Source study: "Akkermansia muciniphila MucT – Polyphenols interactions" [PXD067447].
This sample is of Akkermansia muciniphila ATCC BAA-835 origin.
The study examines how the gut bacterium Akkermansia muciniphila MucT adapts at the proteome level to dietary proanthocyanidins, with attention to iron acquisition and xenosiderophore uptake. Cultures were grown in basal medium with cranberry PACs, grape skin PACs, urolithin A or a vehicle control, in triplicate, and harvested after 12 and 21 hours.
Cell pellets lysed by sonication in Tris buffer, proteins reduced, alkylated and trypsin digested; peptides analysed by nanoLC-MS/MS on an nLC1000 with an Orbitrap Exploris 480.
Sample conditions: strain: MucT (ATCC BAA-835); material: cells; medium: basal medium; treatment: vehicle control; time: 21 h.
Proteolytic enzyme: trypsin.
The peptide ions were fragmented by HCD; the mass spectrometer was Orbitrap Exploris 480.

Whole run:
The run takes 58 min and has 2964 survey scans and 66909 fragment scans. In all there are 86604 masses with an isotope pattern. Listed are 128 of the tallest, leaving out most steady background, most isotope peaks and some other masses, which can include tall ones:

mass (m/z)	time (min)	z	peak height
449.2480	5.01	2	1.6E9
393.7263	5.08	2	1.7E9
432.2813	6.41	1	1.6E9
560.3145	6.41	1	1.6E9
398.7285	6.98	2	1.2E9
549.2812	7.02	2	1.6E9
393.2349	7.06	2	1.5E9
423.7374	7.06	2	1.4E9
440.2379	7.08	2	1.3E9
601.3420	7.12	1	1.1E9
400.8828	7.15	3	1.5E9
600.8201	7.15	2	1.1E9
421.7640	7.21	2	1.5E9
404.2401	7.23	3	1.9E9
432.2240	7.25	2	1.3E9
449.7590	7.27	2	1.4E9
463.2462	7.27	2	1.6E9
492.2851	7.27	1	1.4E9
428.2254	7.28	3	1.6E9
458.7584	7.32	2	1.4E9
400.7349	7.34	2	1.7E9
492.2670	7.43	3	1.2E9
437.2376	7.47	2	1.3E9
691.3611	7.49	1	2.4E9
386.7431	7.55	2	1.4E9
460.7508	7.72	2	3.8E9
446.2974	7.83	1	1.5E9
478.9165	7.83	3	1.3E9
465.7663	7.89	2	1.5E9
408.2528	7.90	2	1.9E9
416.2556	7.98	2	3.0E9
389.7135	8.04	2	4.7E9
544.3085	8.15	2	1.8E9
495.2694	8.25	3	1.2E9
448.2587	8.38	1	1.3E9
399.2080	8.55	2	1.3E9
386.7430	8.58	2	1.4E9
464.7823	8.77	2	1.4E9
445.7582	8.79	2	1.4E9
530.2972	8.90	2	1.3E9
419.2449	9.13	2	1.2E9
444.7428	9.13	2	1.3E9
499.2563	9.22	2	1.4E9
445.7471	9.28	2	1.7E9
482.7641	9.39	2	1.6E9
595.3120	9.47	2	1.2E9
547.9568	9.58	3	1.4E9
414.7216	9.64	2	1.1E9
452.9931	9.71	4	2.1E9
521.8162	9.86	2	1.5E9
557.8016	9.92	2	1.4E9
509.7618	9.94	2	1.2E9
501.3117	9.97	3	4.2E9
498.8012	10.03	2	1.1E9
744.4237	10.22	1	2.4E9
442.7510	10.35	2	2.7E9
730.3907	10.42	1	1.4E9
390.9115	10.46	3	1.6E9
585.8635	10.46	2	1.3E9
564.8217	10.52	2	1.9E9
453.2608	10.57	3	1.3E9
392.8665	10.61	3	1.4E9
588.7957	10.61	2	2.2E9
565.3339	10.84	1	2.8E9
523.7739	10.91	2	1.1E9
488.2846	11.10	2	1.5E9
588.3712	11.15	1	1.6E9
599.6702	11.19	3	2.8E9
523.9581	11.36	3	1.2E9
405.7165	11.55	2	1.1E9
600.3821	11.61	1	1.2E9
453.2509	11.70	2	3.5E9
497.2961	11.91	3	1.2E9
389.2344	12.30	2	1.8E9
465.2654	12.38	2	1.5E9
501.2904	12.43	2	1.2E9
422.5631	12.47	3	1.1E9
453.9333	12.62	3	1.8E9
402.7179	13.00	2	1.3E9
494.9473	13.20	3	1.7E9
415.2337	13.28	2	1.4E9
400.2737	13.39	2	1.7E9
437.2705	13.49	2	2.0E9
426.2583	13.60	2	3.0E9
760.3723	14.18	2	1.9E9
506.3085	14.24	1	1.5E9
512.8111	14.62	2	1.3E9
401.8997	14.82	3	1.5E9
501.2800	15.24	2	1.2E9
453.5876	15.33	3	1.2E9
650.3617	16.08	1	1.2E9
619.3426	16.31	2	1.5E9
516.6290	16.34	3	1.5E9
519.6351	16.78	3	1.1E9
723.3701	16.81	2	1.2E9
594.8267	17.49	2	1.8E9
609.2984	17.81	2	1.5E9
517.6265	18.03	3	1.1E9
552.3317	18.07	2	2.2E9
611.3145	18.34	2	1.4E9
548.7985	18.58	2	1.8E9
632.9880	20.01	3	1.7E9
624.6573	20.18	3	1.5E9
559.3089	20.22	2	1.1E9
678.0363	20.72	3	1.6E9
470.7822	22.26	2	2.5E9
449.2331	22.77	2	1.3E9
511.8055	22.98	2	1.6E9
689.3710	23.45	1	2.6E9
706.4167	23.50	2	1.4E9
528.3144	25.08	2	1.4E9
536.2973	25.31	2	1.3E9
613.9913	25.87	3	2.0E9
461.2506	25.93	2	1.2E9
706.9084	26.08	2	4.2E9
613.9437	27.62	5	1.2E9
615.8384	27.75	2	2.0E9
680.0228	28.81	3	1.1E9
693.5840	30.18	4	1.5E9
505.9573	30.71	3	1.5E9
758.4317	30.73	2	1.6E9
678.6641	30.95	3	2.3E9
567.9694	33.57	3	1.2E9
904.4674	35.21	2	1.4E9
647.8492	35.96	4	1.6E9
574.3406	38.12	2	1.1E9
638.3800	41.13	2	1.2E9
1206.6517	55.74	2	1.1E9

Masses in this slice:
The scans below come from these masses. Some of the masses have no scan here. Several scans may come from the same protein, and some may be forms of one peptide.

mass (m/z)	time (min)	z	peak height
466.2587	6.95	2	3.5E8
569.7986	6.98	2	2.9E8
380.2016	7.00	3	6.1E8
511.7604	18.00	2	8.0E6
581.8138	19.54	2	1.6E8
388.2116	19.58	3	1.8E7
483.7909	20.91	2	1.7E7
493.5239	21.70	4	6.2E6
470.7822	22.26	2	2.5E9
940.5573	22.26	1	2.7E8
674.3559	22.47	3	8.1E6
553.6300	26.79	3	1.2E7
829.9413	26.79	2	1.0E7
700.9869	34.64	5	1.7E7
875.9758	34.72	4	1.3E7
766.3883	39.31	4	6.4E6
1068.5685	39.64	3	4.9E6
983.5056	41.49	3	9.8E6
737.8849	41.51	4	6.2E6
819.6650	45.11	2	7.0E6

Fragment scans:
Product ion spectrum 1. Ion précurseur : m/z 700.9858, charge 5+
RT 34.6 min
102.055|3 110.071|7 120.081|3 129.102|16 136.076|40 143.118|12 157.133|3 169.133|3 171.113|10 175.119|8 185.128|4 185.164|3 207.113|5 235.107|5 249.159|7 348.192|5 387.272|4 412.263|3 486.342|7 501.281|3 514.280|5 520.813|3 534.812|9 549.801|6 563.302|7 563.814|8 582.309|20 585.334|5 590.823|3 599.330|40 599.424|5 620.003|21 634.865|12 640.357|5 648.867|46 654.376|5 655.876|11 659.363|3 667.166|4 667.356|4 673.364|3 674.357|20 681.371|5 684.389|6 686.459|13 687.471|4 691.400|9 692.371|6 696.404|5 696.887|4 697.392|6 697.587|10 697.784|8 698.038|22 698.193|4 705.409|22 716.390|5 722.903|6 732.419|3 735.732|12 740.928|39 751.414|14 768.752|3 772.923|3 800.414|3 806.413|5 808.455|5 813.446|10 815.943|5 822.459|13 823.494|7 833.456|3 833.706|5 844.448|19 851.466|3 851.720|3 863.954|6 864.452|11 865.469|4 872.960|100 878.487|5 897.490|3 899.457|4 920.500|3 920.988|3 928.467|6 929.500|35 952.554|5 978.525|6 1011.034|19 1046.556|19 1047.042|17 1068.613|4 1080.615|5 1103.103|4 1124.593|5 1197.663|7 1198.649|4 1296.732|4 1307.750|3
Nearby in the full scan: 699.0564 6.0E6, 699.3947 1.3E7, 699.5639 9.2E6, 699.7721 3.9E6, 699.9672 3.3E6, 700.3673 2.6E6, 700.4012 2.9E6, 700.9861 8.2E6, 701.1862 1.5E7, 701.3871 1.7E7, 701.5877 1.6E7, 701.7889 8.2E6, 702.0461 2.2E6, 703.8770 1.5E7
Match: VAKVRLTNGEEVIAYIGGEGHNLQEHSIVLVR (prob. 0.99)
Annotation: 175.12 y1 +R, 387.27 y3 +LV, 486.34 y4 +V, 599.42 y5 +I, 686.46 y6 +S, 412.26 y7++ +H, 952.55 y8 +E, 1080.62 y9 +Q, 1307.75 y11 +NL, 654.38 y11++, 722.90 y12++ +H, 751.41 y13++ +G, 501.28 y13+++, 815.94 y14++ +E, 844.45 y15++ +G, 563.30 y15+++, 872.96 y16++ +G, 582.31 y16+++, 929.50 y17++ +I, 620.00 y17+++, 1011.03 y18++ +Y, 674.36 y18+++, 1046.56 y19++ +A, 698.04 y19+++, 1103.10 y20++ +I, 735.73 y20+++, 768.75 y21+++ +V, 171.11 b2 +VA, 1068.61 b10, 534.81 b10++, 1197.66 b11 +E, 599.33 b11++, 1296.73 b12 +V, 648.87 b12++, 705.41 b13++ +I, 740.93 b14++ +A, 822.46 b15++ +Y, 863.95 y16-H2O++, 864.45 y16-NH3++, 920.50 y17-H2O++, 920.99 y17-NH3++, 590.82 b11-NH3++, 640.36 b12-NH3++, 696.40 b13-H2O++, 732.42 b14-NH3++, 813.45 b15-H2O++, 143.12 a2, 697.39 parent-H2O^5, 697.59 parent-NH3^5, 157.13 internal-IA-CO, 185.13 internal-IA, 207.11 internal-AY-CO, 235.11 internal-AY, 348.19 internal-IAY, 102.06 immonium E, 110.07 immonium H, 136.08 immonium Y, 697.78 parent-NH3^5 isotope

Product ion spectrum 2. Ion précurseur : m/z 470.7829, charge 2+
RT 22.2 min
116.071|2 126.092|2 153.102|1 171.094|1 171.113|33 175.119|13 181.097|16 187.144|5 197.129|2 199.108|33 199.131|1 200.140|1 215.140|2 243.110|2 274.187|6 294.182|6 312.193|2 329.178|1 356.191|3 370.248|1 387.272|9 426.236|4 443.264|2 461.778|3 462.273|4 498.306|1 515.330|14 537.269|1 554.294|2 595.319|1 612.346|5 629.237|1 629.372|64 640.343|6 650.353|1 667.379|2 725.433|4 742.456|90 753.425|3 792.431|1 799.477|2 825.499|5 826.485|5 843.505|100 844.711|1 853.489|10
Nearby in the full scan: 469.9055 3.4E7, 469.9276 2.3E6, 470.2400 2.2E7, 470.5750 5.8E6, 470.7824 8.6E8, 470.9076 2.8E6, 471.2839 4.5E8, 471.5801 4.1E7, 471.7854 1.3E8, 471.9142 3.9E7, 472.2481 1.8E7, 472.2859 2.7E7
Match: PTINQLVR (prob. 0.99)
Annotation: 175.12 y1 +R, 274.19 y2 +V, 387.27 y3 +L, 515.33 y4 +Q, 629.37 y5 +N, 742.46 y6 +I, 843.51 y7 +T, 199.11 b2 +PT, 312.19 b3 +I, 426.24 b4 +N, 554.29 b5 +Q, 667.38 b6 +L, 370.25 y3-NH3, 498.31 y4-NH3, 612.35 y5-NH3, 725.43 y6-NH3, 825.50 y7-H2O, 826.49 y7-NH3, 181.10 b2-H2O, 294.18 b3-H2O, 537.27 b5-NH3, 650.35 b6-NH3, 171.11 a2, 461.78 parent-H2O++, 462.27 parent-NH3++, 187.14 internal-TI-CO, 197.13 internal-TI-H2O, 215.14 internal-TI, 243.11 internal-NQ, 356.19 internal-INQ

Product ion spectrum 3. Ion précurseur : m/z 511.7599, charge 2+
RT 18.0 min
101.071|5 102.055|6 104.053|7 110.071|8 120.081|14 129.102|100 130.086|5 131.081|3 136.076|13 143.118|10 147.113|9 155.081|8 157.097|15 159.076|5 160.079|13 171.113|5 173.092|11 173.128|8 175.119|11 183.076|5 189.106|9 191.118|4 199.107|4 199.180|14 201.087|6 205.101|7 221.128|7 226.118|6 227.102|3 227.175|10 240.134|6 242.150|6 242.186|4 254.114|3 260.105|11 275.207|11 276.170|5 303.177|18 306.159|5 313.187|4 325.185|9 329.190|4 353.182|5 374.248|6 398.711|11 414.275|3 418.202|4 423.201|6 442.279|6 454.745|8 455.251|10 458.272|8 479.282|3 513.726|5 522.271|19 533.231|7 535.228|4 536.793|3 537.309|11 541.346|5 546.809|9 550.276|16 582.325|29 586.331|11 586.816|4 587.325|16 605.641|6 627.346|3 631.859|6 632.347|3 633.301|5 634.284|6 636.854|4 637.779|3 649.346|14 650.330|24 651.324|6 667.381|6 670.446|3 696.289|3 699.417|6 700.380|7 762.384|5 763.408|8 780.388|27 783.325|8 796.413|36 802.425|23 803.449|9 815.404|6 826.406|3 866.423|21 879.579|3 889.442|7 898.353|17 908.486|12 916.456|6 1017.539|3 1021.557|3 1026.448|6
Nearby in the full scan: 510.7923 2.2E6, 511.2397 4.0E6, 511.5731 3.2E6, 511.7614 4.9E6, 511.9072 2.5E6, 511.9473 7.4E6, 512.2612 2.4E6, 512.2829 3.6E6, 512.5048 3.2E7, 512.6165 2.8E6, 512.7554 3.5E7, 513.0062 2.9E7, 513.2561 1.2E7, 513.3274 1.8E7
Match: GVCLQVM(+15.99)TR (prob. 0.99)
Annotation: 175.12 y1 +R, 276.17 y2 +T, 423.20 y3 +M(+15.99), 522.27 y4 +V, 650.33 y5 +Q, 763.41 y6 +L, 866.42 y7 +C, 157.10 b2 +GV, 260.11 b3 +C, 458.27 y4-CH4SO, 586.33 y5-CH4SO, 633.30 y5-NH3, 699.42 y6-CH4SO, 802.43 y7-CH4SO, 129.10 a2, 101.07 immonium Q, 104.05 immonium M
Likely interfering peptide: MTPEEKKTWTDYYAKR/4 at m/z 512.50, with 374.25 y3, 700.38 y5, 815.40 y6, 916.46 y7

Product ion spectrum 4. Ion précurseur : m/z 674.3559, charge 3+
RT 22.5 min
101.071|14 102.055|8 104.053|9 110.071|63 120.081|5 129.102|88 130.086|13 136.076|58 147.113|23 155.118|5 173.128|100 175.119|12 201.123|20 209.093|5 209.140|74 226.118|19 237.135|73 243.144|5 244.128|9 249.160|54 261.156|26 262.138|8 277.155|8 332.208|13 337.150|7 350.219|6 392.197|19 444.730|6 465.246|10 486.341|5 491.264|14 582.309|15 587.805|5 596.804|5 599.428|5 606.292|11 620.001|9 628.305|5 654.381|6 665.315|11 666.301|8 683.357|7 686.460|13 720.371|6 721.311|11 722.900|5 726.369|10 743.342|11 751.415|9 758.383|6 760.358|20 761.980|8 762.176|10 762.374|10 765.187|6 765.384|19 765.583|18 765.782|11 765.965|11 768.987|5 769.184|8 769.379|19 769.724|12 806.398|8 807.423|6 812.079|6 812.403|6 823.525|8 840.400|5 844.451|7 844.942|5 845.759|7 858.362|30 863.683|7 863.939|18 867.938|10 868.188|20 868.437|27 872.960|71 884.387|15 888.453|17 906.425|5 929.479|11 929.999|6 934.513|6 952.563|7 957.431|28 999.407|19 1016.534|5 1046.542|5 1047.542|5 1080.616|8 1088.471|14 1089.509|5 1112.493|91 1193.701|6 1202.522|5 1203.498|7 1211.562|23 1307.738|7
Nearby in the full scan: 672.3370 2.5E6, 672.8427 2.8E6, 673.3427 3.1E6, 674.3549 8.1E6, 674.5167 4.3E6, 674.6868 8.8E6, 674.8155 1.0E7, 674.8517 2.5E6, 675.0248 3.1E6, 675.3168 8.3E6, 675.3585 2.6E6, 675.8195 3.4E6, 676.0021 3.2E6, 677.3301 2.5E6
Against scan 1, this peptide measures about 1479.85 Da lighter. Recurring here: scan 1's y11, y11++, y12++, y13++, y15++, y16++, y16+++ and y17+++.
Match: YIGGEGHNLQEHSIVLVR (prob. 0.99)
Annotation: 175.12 y1 +R, 486.34 y4 +VLV, 599.43 y5 +I, 686.46 y6 +S, 823.53 y7 +H, 952.56 y8 +E, 1080.62 y9 +Q, 1193.70 y10 +L, 1307.74 y11 +N, 654.38 y11++, 722.90 y12++ +H, 751.42 y13++ +G, 844.45 y15++ +GE, 872.96 y16++ +G, 582.31 y16+++, 620.00 y17+++ +I, 277.16 b2 +YI, 807.42 y14-NH3++, 863.94 y16-H2O++, 249.16 a2, 101.07 immonium Q, 102.06 immonium E, 110.07 immonium H, 136.08 immonium Y

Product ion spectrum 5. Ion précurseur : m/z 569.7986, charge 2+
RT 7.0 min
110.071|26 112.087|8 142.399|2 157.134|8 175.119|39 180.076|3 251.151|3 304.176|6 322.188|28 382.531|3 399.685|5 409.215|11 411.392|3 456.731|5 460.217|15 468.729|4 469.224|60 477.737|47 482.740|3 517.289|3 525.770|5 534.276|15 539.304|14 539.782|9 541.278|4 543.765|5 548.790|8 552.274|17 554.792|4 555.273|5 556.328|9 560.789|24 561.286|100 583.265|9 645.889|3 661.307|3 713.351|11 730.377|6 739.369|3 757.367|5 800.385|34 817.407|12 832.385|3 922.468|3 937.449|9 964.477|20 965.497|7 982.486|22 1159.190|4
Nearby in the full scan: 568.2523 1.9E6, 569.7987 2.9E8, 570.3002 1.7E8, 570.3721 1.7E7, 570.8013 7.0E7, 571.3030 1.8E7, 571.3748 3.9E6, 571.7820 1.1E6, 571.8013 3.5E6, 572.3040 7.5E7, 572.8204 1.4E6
Match: ALHSC(+71.04)PQRR (prob. 0.90)
Annotation: 175.12 y1 +R, 556.33 y4 +PQR, 730.38 y5 +C(+71.04), 817.41 y6 +S, 477.74 y7++ +H, 534.28 y8++ +L, 322.19 b3 +ALH, 409.22 b4 +S, 583.27 b5 +C(+71.04), 964.48 b8 +PQR, 482.74 b8++, 539.30 y4-NH3, 713.35 y5-NH3, 800.39 y6-NH3, 937.45 y7-NH3, 468.73 y7-H2O++, 469.22 y7-NH3++, 525.77 y8-NH3++, 304.18 b3-H2O, 157.13 a2, 555.27 a5, 560.79 parent-H2O++, 561.29 parent-NH3++, 251.15 internal-LH, 110.07 immonium H, 112.09 immonium R-NH3

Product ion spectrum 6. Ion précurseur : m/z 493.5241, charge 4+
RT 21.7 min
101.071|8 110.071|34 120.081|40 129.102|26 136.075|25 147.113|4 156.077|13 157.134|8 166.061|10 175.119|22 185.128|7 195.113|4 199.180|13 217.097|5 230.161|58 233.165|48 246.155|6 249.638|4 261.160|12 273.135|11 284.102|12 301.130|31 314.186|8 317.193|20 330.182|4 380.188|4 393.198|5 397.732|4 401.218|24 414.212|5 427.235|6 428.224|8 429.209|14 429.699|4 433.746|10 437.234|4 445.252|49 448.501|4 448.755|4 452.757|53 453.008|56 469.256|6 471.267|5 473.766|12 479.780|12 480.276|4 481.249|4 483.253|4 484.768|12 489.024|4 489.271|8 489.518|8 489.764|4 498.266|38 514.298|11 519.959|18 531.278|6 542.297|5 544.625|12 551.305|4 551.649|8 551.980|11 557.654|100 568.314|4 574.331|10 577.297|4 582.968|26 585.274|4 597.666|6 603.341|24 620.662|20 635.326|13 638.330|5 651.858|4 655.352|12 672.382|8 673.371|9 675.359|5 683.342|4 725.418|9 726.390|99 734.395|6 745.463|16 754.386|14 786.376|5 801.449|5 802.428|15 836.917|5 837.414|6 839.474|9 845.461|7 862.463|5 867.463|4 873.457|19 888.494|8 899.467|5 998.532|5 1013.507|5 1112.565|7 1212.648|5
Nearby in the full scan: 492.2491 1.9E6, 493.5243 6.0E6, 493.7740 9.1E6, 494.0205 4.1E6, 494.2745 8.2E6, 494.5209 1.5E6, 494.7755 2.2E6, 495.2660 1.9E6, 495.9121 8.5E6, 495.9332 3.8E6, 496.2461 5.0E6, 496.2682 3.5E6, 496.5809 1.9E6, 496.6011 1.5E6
Match: YHIVRGALDCLGVDKRR (prob. 0.99)
Annotation: 175.12 y1 +R, 230.16 y3++ +KR, 473.77 y8++, 531.28 y9++ +D, 519.96 y14+++, 557.65 y15+++ +I, 603.34 y16+++ +H, 452.76 y16++++, 301.13 b2 +YH, 414.21 b3 +I, 273.14 a2, 489.02 parent-H2O++++, 489.27 parent-NH3++++, 110.07 immonium H, 136.08 immonium Y, 453.01 y16++++ isotope, 489.52 parent-NH3++++ isotope

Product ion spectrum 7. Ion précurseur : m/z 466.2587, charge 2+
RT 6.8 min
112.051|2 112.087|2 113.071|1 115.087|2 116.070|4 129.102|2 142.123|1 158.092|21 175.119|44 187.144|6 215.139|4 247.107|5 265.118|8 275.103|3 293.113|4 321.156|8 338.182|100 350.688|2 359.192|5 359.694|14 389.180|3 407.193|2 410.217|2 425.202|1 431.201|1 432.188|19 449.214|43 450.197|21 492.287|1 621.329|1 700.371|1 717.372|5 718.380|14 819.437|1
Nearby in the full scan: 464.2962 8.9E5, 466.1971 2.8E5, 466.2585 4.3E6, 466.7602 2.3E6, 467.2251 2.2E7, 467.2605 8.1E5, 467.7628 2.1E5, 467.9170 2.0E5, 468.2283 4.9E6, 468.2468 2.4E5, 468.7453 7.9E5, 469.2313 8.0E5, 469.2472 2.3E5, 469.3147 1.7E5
Match: ITPEEKSK (prob. 0.60)
Annotation: 717.37 y6, 359.19 y6++, 215.14 b2 +IT, 129.10 y1-H2O, 187.14 a2

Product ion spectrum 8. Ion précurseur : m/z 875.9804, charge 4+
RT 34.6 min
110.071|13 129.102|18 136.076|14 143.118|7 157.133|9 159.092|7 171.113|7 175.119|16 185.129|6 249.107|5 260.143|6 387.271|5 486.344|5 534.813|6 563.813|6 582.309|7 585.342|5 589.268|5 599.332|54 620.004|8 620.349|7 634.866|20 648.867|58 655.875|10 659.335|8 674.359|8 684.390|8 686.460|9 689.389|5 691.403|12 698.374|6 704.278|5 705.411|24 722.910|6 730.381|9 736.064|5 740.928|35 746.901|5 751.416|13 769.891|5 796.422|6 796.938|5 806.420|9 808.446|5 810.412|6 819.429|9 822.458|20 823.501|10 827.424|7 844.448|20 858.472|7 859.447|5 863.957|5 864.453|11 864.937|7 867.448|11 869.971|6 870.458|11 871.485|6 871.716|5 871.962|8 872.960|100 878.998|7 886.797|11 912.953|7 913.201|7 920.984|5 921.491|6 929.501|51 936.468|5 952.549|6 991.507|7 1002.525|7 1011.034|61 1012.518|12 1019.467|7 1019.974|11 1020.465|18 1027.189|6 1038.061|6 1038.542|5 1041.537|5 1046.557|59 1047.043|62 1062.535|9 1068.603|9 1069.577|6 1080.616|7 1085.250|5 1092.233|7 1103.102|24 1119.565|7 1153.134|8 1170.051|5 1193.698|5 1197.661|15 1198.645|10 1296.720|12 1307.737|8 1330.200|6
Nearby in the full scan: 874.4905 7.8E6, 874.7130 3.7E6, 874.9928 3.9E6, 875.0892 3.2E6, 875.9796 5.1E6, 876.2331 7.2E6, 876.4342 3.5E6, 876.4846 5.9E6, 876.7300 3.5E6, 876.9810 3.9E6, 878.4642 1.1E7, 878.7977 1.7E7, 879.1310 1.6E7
The same neutral mass as scan 1, in a different charge state and at about the same time. Shared peaks include scan 1's y16++, y16+++, y17++, y17+++, y18++, y18+++, y19++ and y20++.
Match: VAKVRLTNGEEVIAYIGGEGHNLQEHSIVLVR (prob. 0.99)
Annotation: 175.12 y1 +R, 387.27 y3 +LV, 486.34 y4 +V, 686.46 y6 +SI, 952.55 y8 +EH, 1080.62 y9 +Q, 1193.70 y10 +L, 1307.74 y11 +N, 722.91 y12++ +H, 751.42 y13++ +G, 844.45 y15++ +GE, 872.96 y16++ +G, 582.31 y16+++, 929.50 y17++ +I, 620.00 y17+++, 1011.03 y18++ +Y, 674.36 y18+++, 1046.56 y19++ +A, 1103.10 y20++ +I, 171.11 b2 +VA, 1068.60 b10, 534.81 b10++, 1197.66 b11 +E, 599.33 b11++, 1296.72 b12 +V, 648.87 b12++, 705.41 b13++ +I, 740.93 b14++ +A, 822.46 b15++ +Y, 879.00 b16++ +I, 863.96 y16-H2O++, 864.45 y16-NH3++, 920.98 y17-NH3++, 1002.53 y18-NH3++, 143.12 a2, 871.49 parent-H2O++++, 871.72 parent-NH3++++, 157.13 internal-IA-CO, 185.13 internal-IA, 110.07 immonium H, 136.08 immonium Y, 871.96 parent-NH3++++ isotope, 921.49 y17-NH3++ isotope

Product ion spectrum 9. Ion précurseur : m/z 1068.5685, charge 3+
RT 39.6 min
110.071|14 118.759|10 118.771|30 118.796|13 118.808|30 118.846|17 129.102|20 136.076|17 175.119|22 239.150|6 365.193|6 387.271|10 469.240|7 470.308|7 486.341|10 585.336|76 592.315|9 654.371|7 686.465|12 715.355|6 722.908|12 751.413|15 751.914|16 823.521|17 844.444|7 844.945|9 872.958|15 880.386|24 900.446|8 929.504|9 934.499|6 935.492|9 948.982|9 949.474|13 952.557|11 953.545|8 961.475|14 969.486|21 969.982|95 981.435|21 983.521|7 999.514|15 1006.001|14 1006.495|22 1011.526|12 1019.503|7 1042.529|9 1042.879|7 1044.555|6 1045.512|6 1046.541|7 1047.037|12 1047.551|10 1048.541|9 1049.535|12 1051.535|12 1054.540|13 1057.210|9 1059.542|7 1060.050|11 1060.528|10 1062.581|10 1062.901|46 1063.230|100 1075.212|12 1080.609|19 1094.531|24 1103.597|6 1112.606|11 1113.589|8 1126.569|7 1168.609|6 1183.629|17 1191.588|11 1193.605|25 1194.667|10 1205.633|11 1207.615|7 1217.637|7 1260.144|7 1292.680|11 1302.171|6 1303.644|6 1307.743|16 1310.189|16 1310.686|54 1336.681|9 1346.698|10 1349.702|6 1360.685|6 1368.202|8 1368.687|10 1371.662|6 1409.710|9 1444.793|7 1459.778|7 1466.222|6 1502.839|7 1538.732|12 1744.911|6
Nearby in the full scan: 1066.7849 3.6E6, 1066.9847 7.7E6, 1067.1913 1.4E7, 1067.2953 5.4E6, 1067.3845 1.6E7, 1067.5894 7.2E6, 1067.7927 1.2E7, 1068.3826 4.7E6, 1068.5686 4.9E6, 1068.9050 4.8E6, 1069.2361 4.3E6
Relative to scan 8, the neutral mass is about 297.21 Da lighter. Recurring here: that scan's y9, y11, y12++, y13++, y15++, y16++, y17++ and y19++. Moved by the same mass, divided by the ion's charge: scan 8's b11 to 900.45 (b8 here), b12 to 999.51 (b9 here), b14++ to 592.32 (b11++ here).
Match: VRLTN(+0.98)GEEVIAYIGGEGHNLQEHSIVLVR (prob. 0.98)
Annotation: 175.12 y1 +R, 387.27 y3 +LV, 486.34 y4 +V, 686.47 y6 +SI, 823.52 y7 +H, 952.56 y8 +E, 1080.61 y9 +Q, 1307.74 y11 +NL, 654.37 y11++, 1444.79 y12 +H, 722.91 y12++, 751.41 y13++ +G, 844.44 y15++ +GE, 1744.91 y16 +G, 872.96 y16++, 929.50 y17++ +I, 1046.54 y19++ +AY, 1310.19 y24++, 470.31 b4, 585.34 b5 +N(+0.98), 900.45 b8 +GEE, 999.51 b9 +V, 1112.61 b10 +I, 1183.63 b11 +A, 592.32 b11++, 1346.70 b12 +Y, 1459.78 b13 +I, 948.98 b18++, 1006.00 b19++ +N, 1126.57 b21++ +LQ, 1409.71 y26-NH3++, 1466.22 y27-NH3++, 239.15 b2-NH3, 1062.58 parent-H2O+++, 1062.90 parent-NH3+++, 365.19 internal-HNL, 110.07 immonium H, 136.08 immonium Y, 751.91 y13++ isotope, 844.95 y15++ isotope, 1006.50 b19++ isotope, 1047.04 y19++ isotope, 1063.23 parent-NH3+++ isotope

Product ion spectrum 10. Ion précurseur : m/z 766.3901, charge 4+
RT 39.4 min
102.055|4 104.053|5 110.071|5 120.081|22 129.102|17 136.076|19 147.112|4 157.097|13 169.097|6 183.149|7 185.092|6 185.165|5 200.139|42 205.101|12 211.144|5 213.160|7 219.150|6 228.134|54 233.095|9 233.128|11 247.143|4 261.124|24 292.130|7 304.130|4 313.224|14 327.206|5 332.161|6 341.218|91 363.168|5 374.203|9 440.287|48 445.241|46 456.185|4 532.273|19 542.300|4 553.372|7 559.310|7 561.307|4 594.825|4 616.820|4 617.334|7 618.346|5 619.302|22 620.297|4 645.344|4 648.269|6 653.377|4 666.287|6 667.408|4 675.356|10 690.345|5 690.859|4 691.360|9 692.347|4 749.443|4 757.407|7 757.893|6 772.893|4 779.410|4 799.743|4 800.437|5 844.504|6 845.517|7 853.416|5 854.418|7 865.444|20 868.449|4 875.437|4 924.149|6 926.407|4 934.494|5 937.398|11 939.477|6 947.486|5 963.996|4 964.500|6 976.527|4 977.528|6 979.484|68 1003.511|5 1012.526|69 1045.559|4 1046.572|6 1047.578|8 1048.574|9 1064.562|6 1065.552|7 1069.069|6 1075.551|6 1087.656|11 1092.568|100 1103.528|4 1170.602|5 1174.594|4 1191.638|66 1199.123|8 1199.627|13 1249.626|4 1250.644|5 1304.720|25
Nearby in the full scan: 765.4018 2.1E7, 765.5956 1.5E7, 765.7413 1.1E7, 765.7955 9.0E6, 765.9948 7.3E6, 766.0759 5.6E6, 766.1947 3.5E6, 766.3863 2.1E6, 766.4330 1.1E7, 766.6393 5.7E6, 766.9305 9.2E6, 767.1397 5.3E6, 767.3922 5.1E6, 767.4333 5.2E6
Match: no reliable match
Part of the spectrum fits: NLLVINVFSSPGSGK/2 at m/z 766.43, with 147.11 y1, 228.13 b2, 341.22 b3, 440.29 b4, 445.24 y5, 532.27 y6, 553.37 b5, 619.30 y7, 865.44 y9, 979.48 y10, 1092.57 y11, 1191.64 y12, 1304.72 y13

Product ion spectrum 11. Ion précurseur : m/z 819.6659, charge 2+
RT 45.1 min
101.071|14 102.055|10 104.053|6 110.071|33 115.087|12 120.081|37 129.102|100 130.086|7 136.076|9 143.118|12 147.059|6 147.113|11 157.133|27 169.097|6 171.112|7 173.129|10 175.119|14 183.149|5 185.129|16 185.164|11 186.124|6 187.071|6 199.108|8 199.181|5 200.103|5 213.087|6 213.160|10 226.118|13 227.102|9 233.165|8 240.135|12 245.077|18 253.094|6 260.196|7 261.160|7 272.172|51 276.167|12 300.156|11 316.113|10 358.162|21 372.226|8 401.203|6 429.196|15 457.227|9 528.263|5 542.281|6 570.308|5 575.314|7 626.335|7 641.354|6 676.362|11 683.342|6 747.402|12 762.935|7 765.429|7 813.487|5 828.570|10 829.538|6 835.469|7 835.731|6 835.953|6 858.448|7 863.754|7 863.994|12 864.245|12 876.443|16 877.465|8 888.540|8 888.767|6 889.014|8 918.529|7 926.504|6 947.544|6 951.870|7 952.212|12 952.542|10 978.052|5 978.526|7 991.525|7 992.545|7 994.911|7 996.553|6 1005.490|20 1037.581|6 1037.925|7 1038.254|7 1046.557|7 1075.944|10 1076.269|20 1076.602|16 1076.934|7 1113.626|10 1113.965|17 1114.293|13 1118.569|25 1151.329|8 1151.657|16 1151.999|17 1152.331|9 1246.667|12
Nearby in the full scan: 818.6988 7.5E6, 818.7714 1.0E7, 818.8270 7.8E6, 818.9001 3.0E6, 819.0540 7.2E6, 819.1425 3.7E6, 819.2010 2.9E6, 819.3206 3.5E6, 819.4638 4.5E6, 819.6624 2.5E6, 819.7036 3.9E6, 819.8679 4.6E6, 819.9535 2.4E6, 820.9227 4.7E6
Match: unassigned

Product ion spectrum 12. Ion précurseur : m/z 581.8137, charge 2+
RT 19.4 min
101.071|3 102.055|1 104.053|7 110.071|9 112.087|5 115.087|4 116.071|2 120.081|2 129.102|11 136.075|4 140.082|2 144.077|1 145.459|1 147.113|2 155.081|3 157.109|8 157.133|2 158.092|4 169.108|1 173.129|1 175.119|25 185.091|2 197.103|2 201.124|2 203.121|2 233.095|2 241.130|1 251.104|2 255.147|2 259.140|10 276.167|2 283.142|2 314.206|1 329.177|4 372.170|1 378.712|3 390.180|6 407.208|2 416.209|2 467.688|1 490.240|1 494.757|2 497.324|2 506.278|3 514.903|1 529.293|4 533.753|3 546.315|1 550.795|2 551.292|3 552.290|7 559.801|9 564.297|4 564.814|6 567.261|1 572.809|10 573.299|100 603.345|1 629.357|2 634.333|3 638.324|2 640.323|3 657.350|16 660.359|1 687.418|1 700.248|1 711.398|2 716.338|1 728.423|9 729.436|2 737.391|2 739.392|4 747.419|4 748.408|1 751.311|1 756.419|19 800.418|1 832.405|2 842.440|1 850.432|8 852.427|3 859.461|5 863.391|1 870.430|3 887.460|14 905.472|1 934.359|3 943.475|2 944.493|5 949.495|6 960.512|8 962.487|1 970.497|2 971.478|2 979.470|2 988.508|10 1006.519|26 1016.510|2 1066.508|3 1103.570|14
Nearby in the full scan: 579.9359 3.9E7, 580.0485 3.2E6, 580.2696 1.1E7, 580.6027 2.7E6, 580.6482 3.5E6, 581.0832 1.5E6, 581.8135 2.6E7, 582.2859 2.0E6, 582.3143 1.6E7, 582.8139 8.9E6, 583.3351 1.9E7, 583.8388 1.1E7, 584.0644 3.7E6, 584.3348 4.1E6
Compared with scan 3, this peptide measures about 140.11 Da heavier. The peaks in common include scan 3's y1 and y2. Moved by the same mass: that scan's y7 to 1006.52 (y9 here).
Match: RGVCLQVMTR (prob. 0.99)
Annotation: 175.12 y1 +R, 276.17 y2 +T, 407.21 y3 +M, 506.28 y4 +V, 634.33 y5 +Q, 747.42 y6 +L, 850.43 y7 +C, 949.50 y8 +V, 1006.52 y9 +G, 416.21 b4, 529.29 b5 +L, 657.35 b6 +Q, 329.18 b6++, 756.42 b7 +V, 378.71 b7++, 887.46 b8 +M, 988.51 b9 +T, 494.76 b9++, 157.11 y1-H2O, 158.09 y1-NH3, 259.14 y2-NH3, 390.18 y3-NH3, 197.10 b2-NH3, 640.32 b6-NH3, 739.39 b7-NH3, 870.43 b8-NH3, 970.50 b9-H2O, 971.48 b9-NH3, 629.36 a6, 728.42 a7, 859.46 a8, 960.51 a9, 572.81 parent-H2O++, 573.30 parent-NH3++, 233.10 internal-MT, 101.07 immonium Q, 104.05 immonium M, 112.09 immonium R-NH3

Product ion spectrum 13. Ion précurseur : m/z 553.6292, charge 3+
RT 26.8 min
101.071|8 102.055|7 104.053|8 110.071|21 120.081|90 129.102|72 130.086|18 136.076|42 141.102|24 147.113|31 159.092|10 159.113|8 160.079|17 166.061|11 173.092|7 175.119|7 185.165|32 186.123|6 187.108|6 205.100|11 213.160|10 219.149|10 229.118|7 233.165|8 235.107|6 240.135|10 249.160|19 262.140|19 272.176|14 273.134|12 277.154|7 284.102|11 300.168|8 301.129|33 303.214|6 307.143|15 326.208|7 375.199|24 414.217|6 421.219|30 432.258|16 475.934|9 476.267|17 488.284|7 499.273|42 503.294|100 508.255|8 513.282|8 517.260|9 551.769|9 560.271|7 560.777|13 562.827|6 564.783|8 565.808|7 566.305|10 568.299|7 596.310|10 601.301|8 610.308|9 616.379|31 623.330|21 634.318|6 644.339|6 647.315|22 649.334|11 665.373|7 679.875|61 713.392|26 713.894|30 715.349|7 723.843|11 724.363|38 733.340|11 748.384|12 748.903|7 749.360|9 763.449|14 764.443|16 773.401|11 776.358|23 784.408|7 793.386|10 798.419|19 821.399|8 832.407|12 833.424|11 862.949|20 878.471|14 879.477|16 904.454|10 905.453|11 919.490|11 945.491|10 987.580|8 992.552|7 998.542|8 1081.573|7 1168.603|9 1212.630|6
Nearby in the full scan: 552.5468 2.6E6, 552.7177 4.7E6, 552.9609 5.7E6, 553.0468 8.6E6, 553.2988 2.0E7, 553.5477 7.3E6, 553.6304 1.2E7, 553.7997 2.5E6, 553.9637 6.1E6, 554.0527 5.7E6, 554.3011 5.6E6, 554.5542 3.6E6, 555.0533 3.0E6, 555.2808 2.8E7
Compared with scan 6, this peptide measures about 312.20 Da lighter. Shared peaks include scan 6's b2 and b3. Moved by the same mass, divided by the ion's charge: scan 6's y16+++ to 499.27 (y14+++ here).
Match: YHIVRGALDCLGVDK (prob. 0.99)
Annotation: 147.11 y1 +K, 262.14 y2 +D, 634.32 y6, 623.33 y12++, 679.88 y13++ +I, 499.27 y14+++ +H, 301.13 b2 +YH, 414.22 b3 +I, 513.28 b4 +V, 564.78 b10++, 129.10 y1-H2O, 130.09 y1-NH3, 273.13 a2, 110.07 immonium H, 136.08 immonium Y

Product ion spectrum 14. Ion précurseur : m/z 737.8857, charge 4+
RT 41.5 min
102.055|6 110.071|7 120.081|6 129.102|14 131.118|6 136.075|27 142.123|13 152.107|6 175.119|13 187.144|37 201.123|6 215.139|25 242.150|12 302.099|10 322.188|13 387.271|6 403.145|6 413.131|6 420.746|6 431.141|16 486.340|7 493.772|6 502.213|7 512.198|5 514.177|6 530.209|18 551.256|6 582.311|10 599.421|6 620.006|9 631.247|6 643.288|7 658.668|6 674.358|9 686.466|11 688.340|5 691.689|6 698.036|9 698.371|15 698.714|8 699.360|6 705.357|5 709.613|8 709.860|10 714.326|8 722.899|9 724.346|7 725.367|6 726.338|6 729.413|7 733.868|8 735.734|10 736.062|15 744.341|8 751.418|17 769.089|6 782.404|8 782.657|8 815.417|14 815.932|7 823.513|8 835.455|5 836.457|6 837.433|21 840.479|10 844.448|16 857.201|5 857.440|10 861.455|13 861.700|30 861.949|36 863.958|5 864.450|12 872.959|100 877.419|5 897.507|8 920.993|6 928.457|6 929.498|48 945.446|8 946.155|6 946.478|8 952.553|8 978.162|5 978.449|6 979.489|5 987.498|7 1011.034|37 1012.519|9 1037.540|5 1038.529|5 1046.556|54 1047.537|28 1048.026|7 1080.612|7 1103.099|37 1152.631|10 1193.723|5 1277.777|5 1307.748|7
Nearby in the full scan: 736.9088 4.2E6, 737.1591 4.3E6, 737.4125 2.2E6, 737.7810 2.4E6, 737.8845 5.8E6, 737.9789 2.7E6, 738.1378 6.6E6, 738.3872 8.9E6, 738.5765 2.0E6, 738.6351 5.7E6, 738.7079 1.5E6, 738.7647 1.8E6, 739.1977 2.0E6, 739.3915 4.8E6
Compared with scan 9, the neutral mass is about 255.17 Da lighter. Recurring here: that scan's y9, y11, y12++, y13++, y15++, y16++, y17++ and y19++. Shifted by that mass: that scan's b4 to 215.14 (b2 here), b9 to 744.34 (b7 here), b10 to 857.44 (b8 here), b11 to 928.46 (b9 here).
Match: LTN(+0.98)GEEVIAYIGGEGHNLQEHSIVLVR (prob. 0.90)
Annotation: 175.12 y1 +R, 387.27 y3 +LV, 486.34 y4 +V, 599.42 y5 +I, 686.47 y6 +S, 823.51 y7 +H, 952.55 y8 +E, 1080.61 y9 +Q, 1193.72 y10 +L, 1307.75 y11 +N, 722.90 y12++ +H, 751.42 y13++ +G, 815.93 y14++ +E, 844.45 y15++ +G, 872.96 y16++ +G, 582.31 y16+++, 929.50 y17++ +I, 620.01 y17+++, 1011.03 y18++ +Y, 674.36 y18+++, 1046.56 y19++ +A, 698.04 y19+++, 1103.10 y20++ +I, 735.73 y20+++, 1152.63 y21++ +V, 709.61 y26++++, 215.14 b2 +LT, 744.34 b7, 857.44 b8 +I, 928.46 b9 +A, 835.46 y15-H2O++, 863.96 y16-H2O++, 864.45 y16-NH3++, 920.99 y17-NH3++, 1037.54 y19-H2O++, 726.34 b7-H2O, 187.14 a2, 201.12 internal-SI, 242.15 internal-LQ, 302.10 internal-N(+0.98)GE, 403.15 internal-TN(+0.98)GE, 431.14 internal-N(+0.98)GEE, 102.06 immonium E, 110.07 immonium H, 136.08 immonium Y, 698.37 y19+++ isotope, 709.86 y26++++ isotope, 736.06 y20+++ isotope

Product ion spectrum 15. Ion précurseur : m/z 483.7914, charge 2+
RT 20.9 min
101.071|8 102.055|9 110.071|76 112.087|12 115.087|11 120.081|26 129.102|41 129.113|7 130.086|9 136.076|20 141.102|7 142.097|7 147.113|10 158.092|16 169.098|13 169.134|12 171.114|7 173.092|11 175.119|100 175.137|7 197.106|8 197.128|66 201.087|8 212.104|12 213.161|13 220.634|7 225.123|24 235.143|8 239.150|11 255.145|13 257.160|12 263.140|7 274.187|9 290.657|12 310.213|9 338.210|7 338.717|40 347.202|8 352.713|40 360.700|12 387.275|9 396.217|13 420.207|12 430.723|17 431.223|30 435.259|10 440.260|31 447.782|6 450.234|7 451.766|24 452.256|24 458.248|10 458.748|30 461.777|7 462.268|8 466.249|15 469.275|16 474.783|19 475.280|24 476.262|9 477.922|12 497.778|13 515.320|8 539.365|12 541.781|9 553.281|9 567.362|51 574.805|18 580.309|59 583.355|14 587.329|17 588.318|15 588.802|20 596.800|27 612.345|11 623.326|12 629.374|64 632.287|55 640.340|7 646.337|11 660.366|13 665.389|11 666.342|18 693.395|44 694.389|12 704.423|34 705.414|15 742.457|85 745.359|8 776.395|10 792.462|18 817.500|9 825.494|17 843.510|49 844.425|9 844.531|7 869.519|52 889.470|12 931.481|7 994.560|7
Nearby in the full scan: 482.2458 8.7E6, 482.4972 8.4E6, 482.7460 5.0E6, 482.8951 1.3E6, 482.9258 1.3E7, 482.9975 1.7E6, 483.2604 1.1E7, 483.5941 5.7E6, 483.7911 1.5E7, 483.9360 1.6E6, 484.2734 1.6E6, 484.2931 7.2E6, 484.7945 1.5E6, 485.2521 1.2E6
Compared with scan 2, the neutral mass is about 26.02 Da heavier. Recurring here: that scan's y1, y2, y3, y4, y5, y6 and y7. Shifted by that mass: scan 2's b2 to 225.12, b3 to 338.21, b4 to 452.26, b5 to 580.31, b6 to 693.40.
Match: (+26.02)-PTINQLVR (prob. 0.85)
Annotation: 175.12 y1 +R, 274.19 y2 +V, 387.28 y3 +L, 515.32 y4 +Q, 629.37 y5 +N, 742.46 y6 +I, 843.51 y7 +T, 225.12 b2 +(+26.02)-PT, 338.21 b3 +I, 452.26 b4 +N, 580.31 b5 +Q, 693.40 b6 +L, 792.46 b7 +V, 158.09 y1-NH3, 257.16 y2-NH3, 612.35 y5-NH3, 825.49 y7-H2O, 197.13 a2, 310.21 a3, 474.78 parent-H2O++, 475.28 parent-NH3++, 469.28 internal-INQL, 101.07 immonium Q, 112.09 immonium R-NH3, 129.11 immonium R

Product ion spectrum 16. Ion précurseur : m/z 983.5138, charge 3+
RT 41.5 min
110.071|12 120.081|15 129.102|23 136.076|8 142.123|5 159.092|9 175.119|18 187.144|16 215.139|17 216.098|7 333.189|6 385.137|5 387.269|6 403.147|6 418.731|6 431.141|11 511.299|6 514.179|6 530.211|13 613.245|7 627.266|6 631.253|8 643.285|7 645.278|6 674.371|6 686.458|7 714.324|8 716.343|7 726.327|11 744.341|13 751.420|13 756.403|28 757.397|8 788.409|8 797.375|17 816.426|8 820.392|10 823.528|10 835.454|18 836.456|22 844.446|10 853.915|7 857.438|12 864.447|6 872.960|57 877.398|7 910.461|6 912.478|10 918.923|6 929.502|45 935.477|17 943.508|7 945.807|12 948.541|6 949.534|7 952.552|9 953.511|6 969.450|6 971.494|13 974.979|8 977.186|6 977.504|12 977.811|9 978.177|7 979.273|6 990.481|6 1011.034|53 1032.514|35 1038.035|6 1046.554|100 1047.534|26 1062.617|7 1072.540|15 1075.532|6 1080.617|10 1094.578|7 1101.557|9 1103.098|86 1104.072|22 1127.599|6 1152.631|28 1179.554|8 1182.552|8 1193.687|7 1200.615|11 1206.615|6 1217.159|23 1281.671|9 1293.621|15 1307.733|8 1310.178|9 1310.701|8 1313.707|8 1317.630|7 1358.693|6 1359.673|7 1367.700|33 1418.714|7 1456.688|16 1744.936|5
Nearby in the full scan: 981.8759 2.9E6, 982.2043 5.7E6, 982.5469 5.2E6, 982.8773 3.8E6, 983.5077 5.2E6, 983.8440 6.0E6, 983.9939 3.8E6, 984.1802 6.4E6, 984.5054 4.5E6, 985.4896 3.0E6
Same neutral mass as scan 14, at another charge and at about the same time. Shared peaks include scan 14's y13++, y15++, y16++, y17++, y18++, y19++, y20++ and y21++.
Match: LTN(+0.98)GEEVIAYIGGEGHNLQEHSIVLVR (prob. 0.98)
Annotation: 175.12 y1 +R, 387.27 y3 +LV, 686.46 y6 +SIV, 823.53 y7 +H, 952.55 y8 +E, 1080.62 y9 +Q, 1193.69 y10 +L, 1307.73 y11 +N, 751.42 y13++ +GH, 844.45 y15++ +GE, 1744.94 y16 +G, 872.96 y16++, 929.50 y17++ +I, 1011.03 y18++ +Y, 1046.55 y19++ +A, 1103.10 y20++ +I, 1152.63 y21++ +V, 1217.16 y22++ +E, 1281.67 y23++ +E, 1310.18 y24++ +G, 1367.70 y25++ +N(+0.98), 215.14 b2 +LT, 645.28 b6, 744.34 b7 +V, 857.44 b8 +I, 1062.62 y9-H2O, 835.45 y15-H2O++, 864.45 y16-NH3++, 1038.04 y19-NH3++, 1094.58 y20-NH3++, 1358.69 y25-H2O++, 627.27 b6-H2O, 726.33 b7-H2O, 910.46 b9-H2O, 990.48 b19-NH3++, 187.14 a2, 716.34 a7, 977.50 parent-H2O+++, 403.15 internal-TN(+0.98)GE, 431.14 internal-N(+0.98)GEE, 110.07 immonium H, 136.08 immonium Y

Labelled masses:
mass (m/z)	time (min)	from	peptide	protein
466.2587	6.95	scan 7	ITPEEKSK (uncertain)	rpsL, if the peptide is right
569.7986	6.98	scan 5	ALHSC(+71.04)PQRR	rpsL
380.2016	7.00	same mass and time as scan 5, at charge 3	ALHSC(+71.04)PQRR	rpsL
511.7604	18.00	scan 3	GVCLQVM(+15.99)TR	rpsL
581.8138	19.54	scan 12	RGVCLQVMTR	rpsL
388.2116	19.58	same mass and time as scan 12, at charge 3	RGVCLQVMTR	rpsL
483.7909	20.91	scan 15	(+26.02)-PTINQLVR	rpsL
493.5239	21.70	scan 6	YHIVRGALDCLGVDKRR	rpsL
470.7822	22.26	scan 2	PTINQLVR	rpsL
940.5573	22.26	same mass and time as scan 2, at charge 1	PTINQLVR	rpsL
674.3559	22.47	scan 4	YIGGEGHNLQEHSIVLVR	rpsL
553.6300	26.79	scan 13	YHIVRGALDCLGVDK	rpsL
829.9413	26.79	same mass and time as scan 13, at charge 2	YHIVRGALDCLGVDK	rpsL
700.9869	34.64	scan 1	VAKVRLTNGEEVIAYIGGEGHNLQEHSIVLVR	rpsL
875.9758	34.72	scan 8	VAKVRLTNGEEVIAYIGGEGHNLQEHSIVLVR	rpsL
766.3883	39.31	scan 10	no label	-
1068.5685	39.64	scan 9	VRLTN(+0.98)GEEVIAYIGGEGHNLQEHSIVLVR	rpsL
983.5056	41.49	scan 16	LTN(+0.98)GEEVIAYIGGEGHNLQEHSIVLVR	rpsL
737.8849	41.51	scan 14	LTN(+0.98)GEEVIAYIGGEGHNLQEHSIVLVR	rpsL
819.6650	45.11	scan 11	no label	-

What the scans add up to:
- Scans 1, 2, 3, 4, 5, 6, 8, 9, 12, 13, 14, 15 and 16: 10 peptides of Small ribosomal subunit protein uS12 (rpsL, B2UMU4). These scans cover residues 2-9, 23-40, 52-83 and 95-111 of its 127 residues. Scan 7 may belong here too.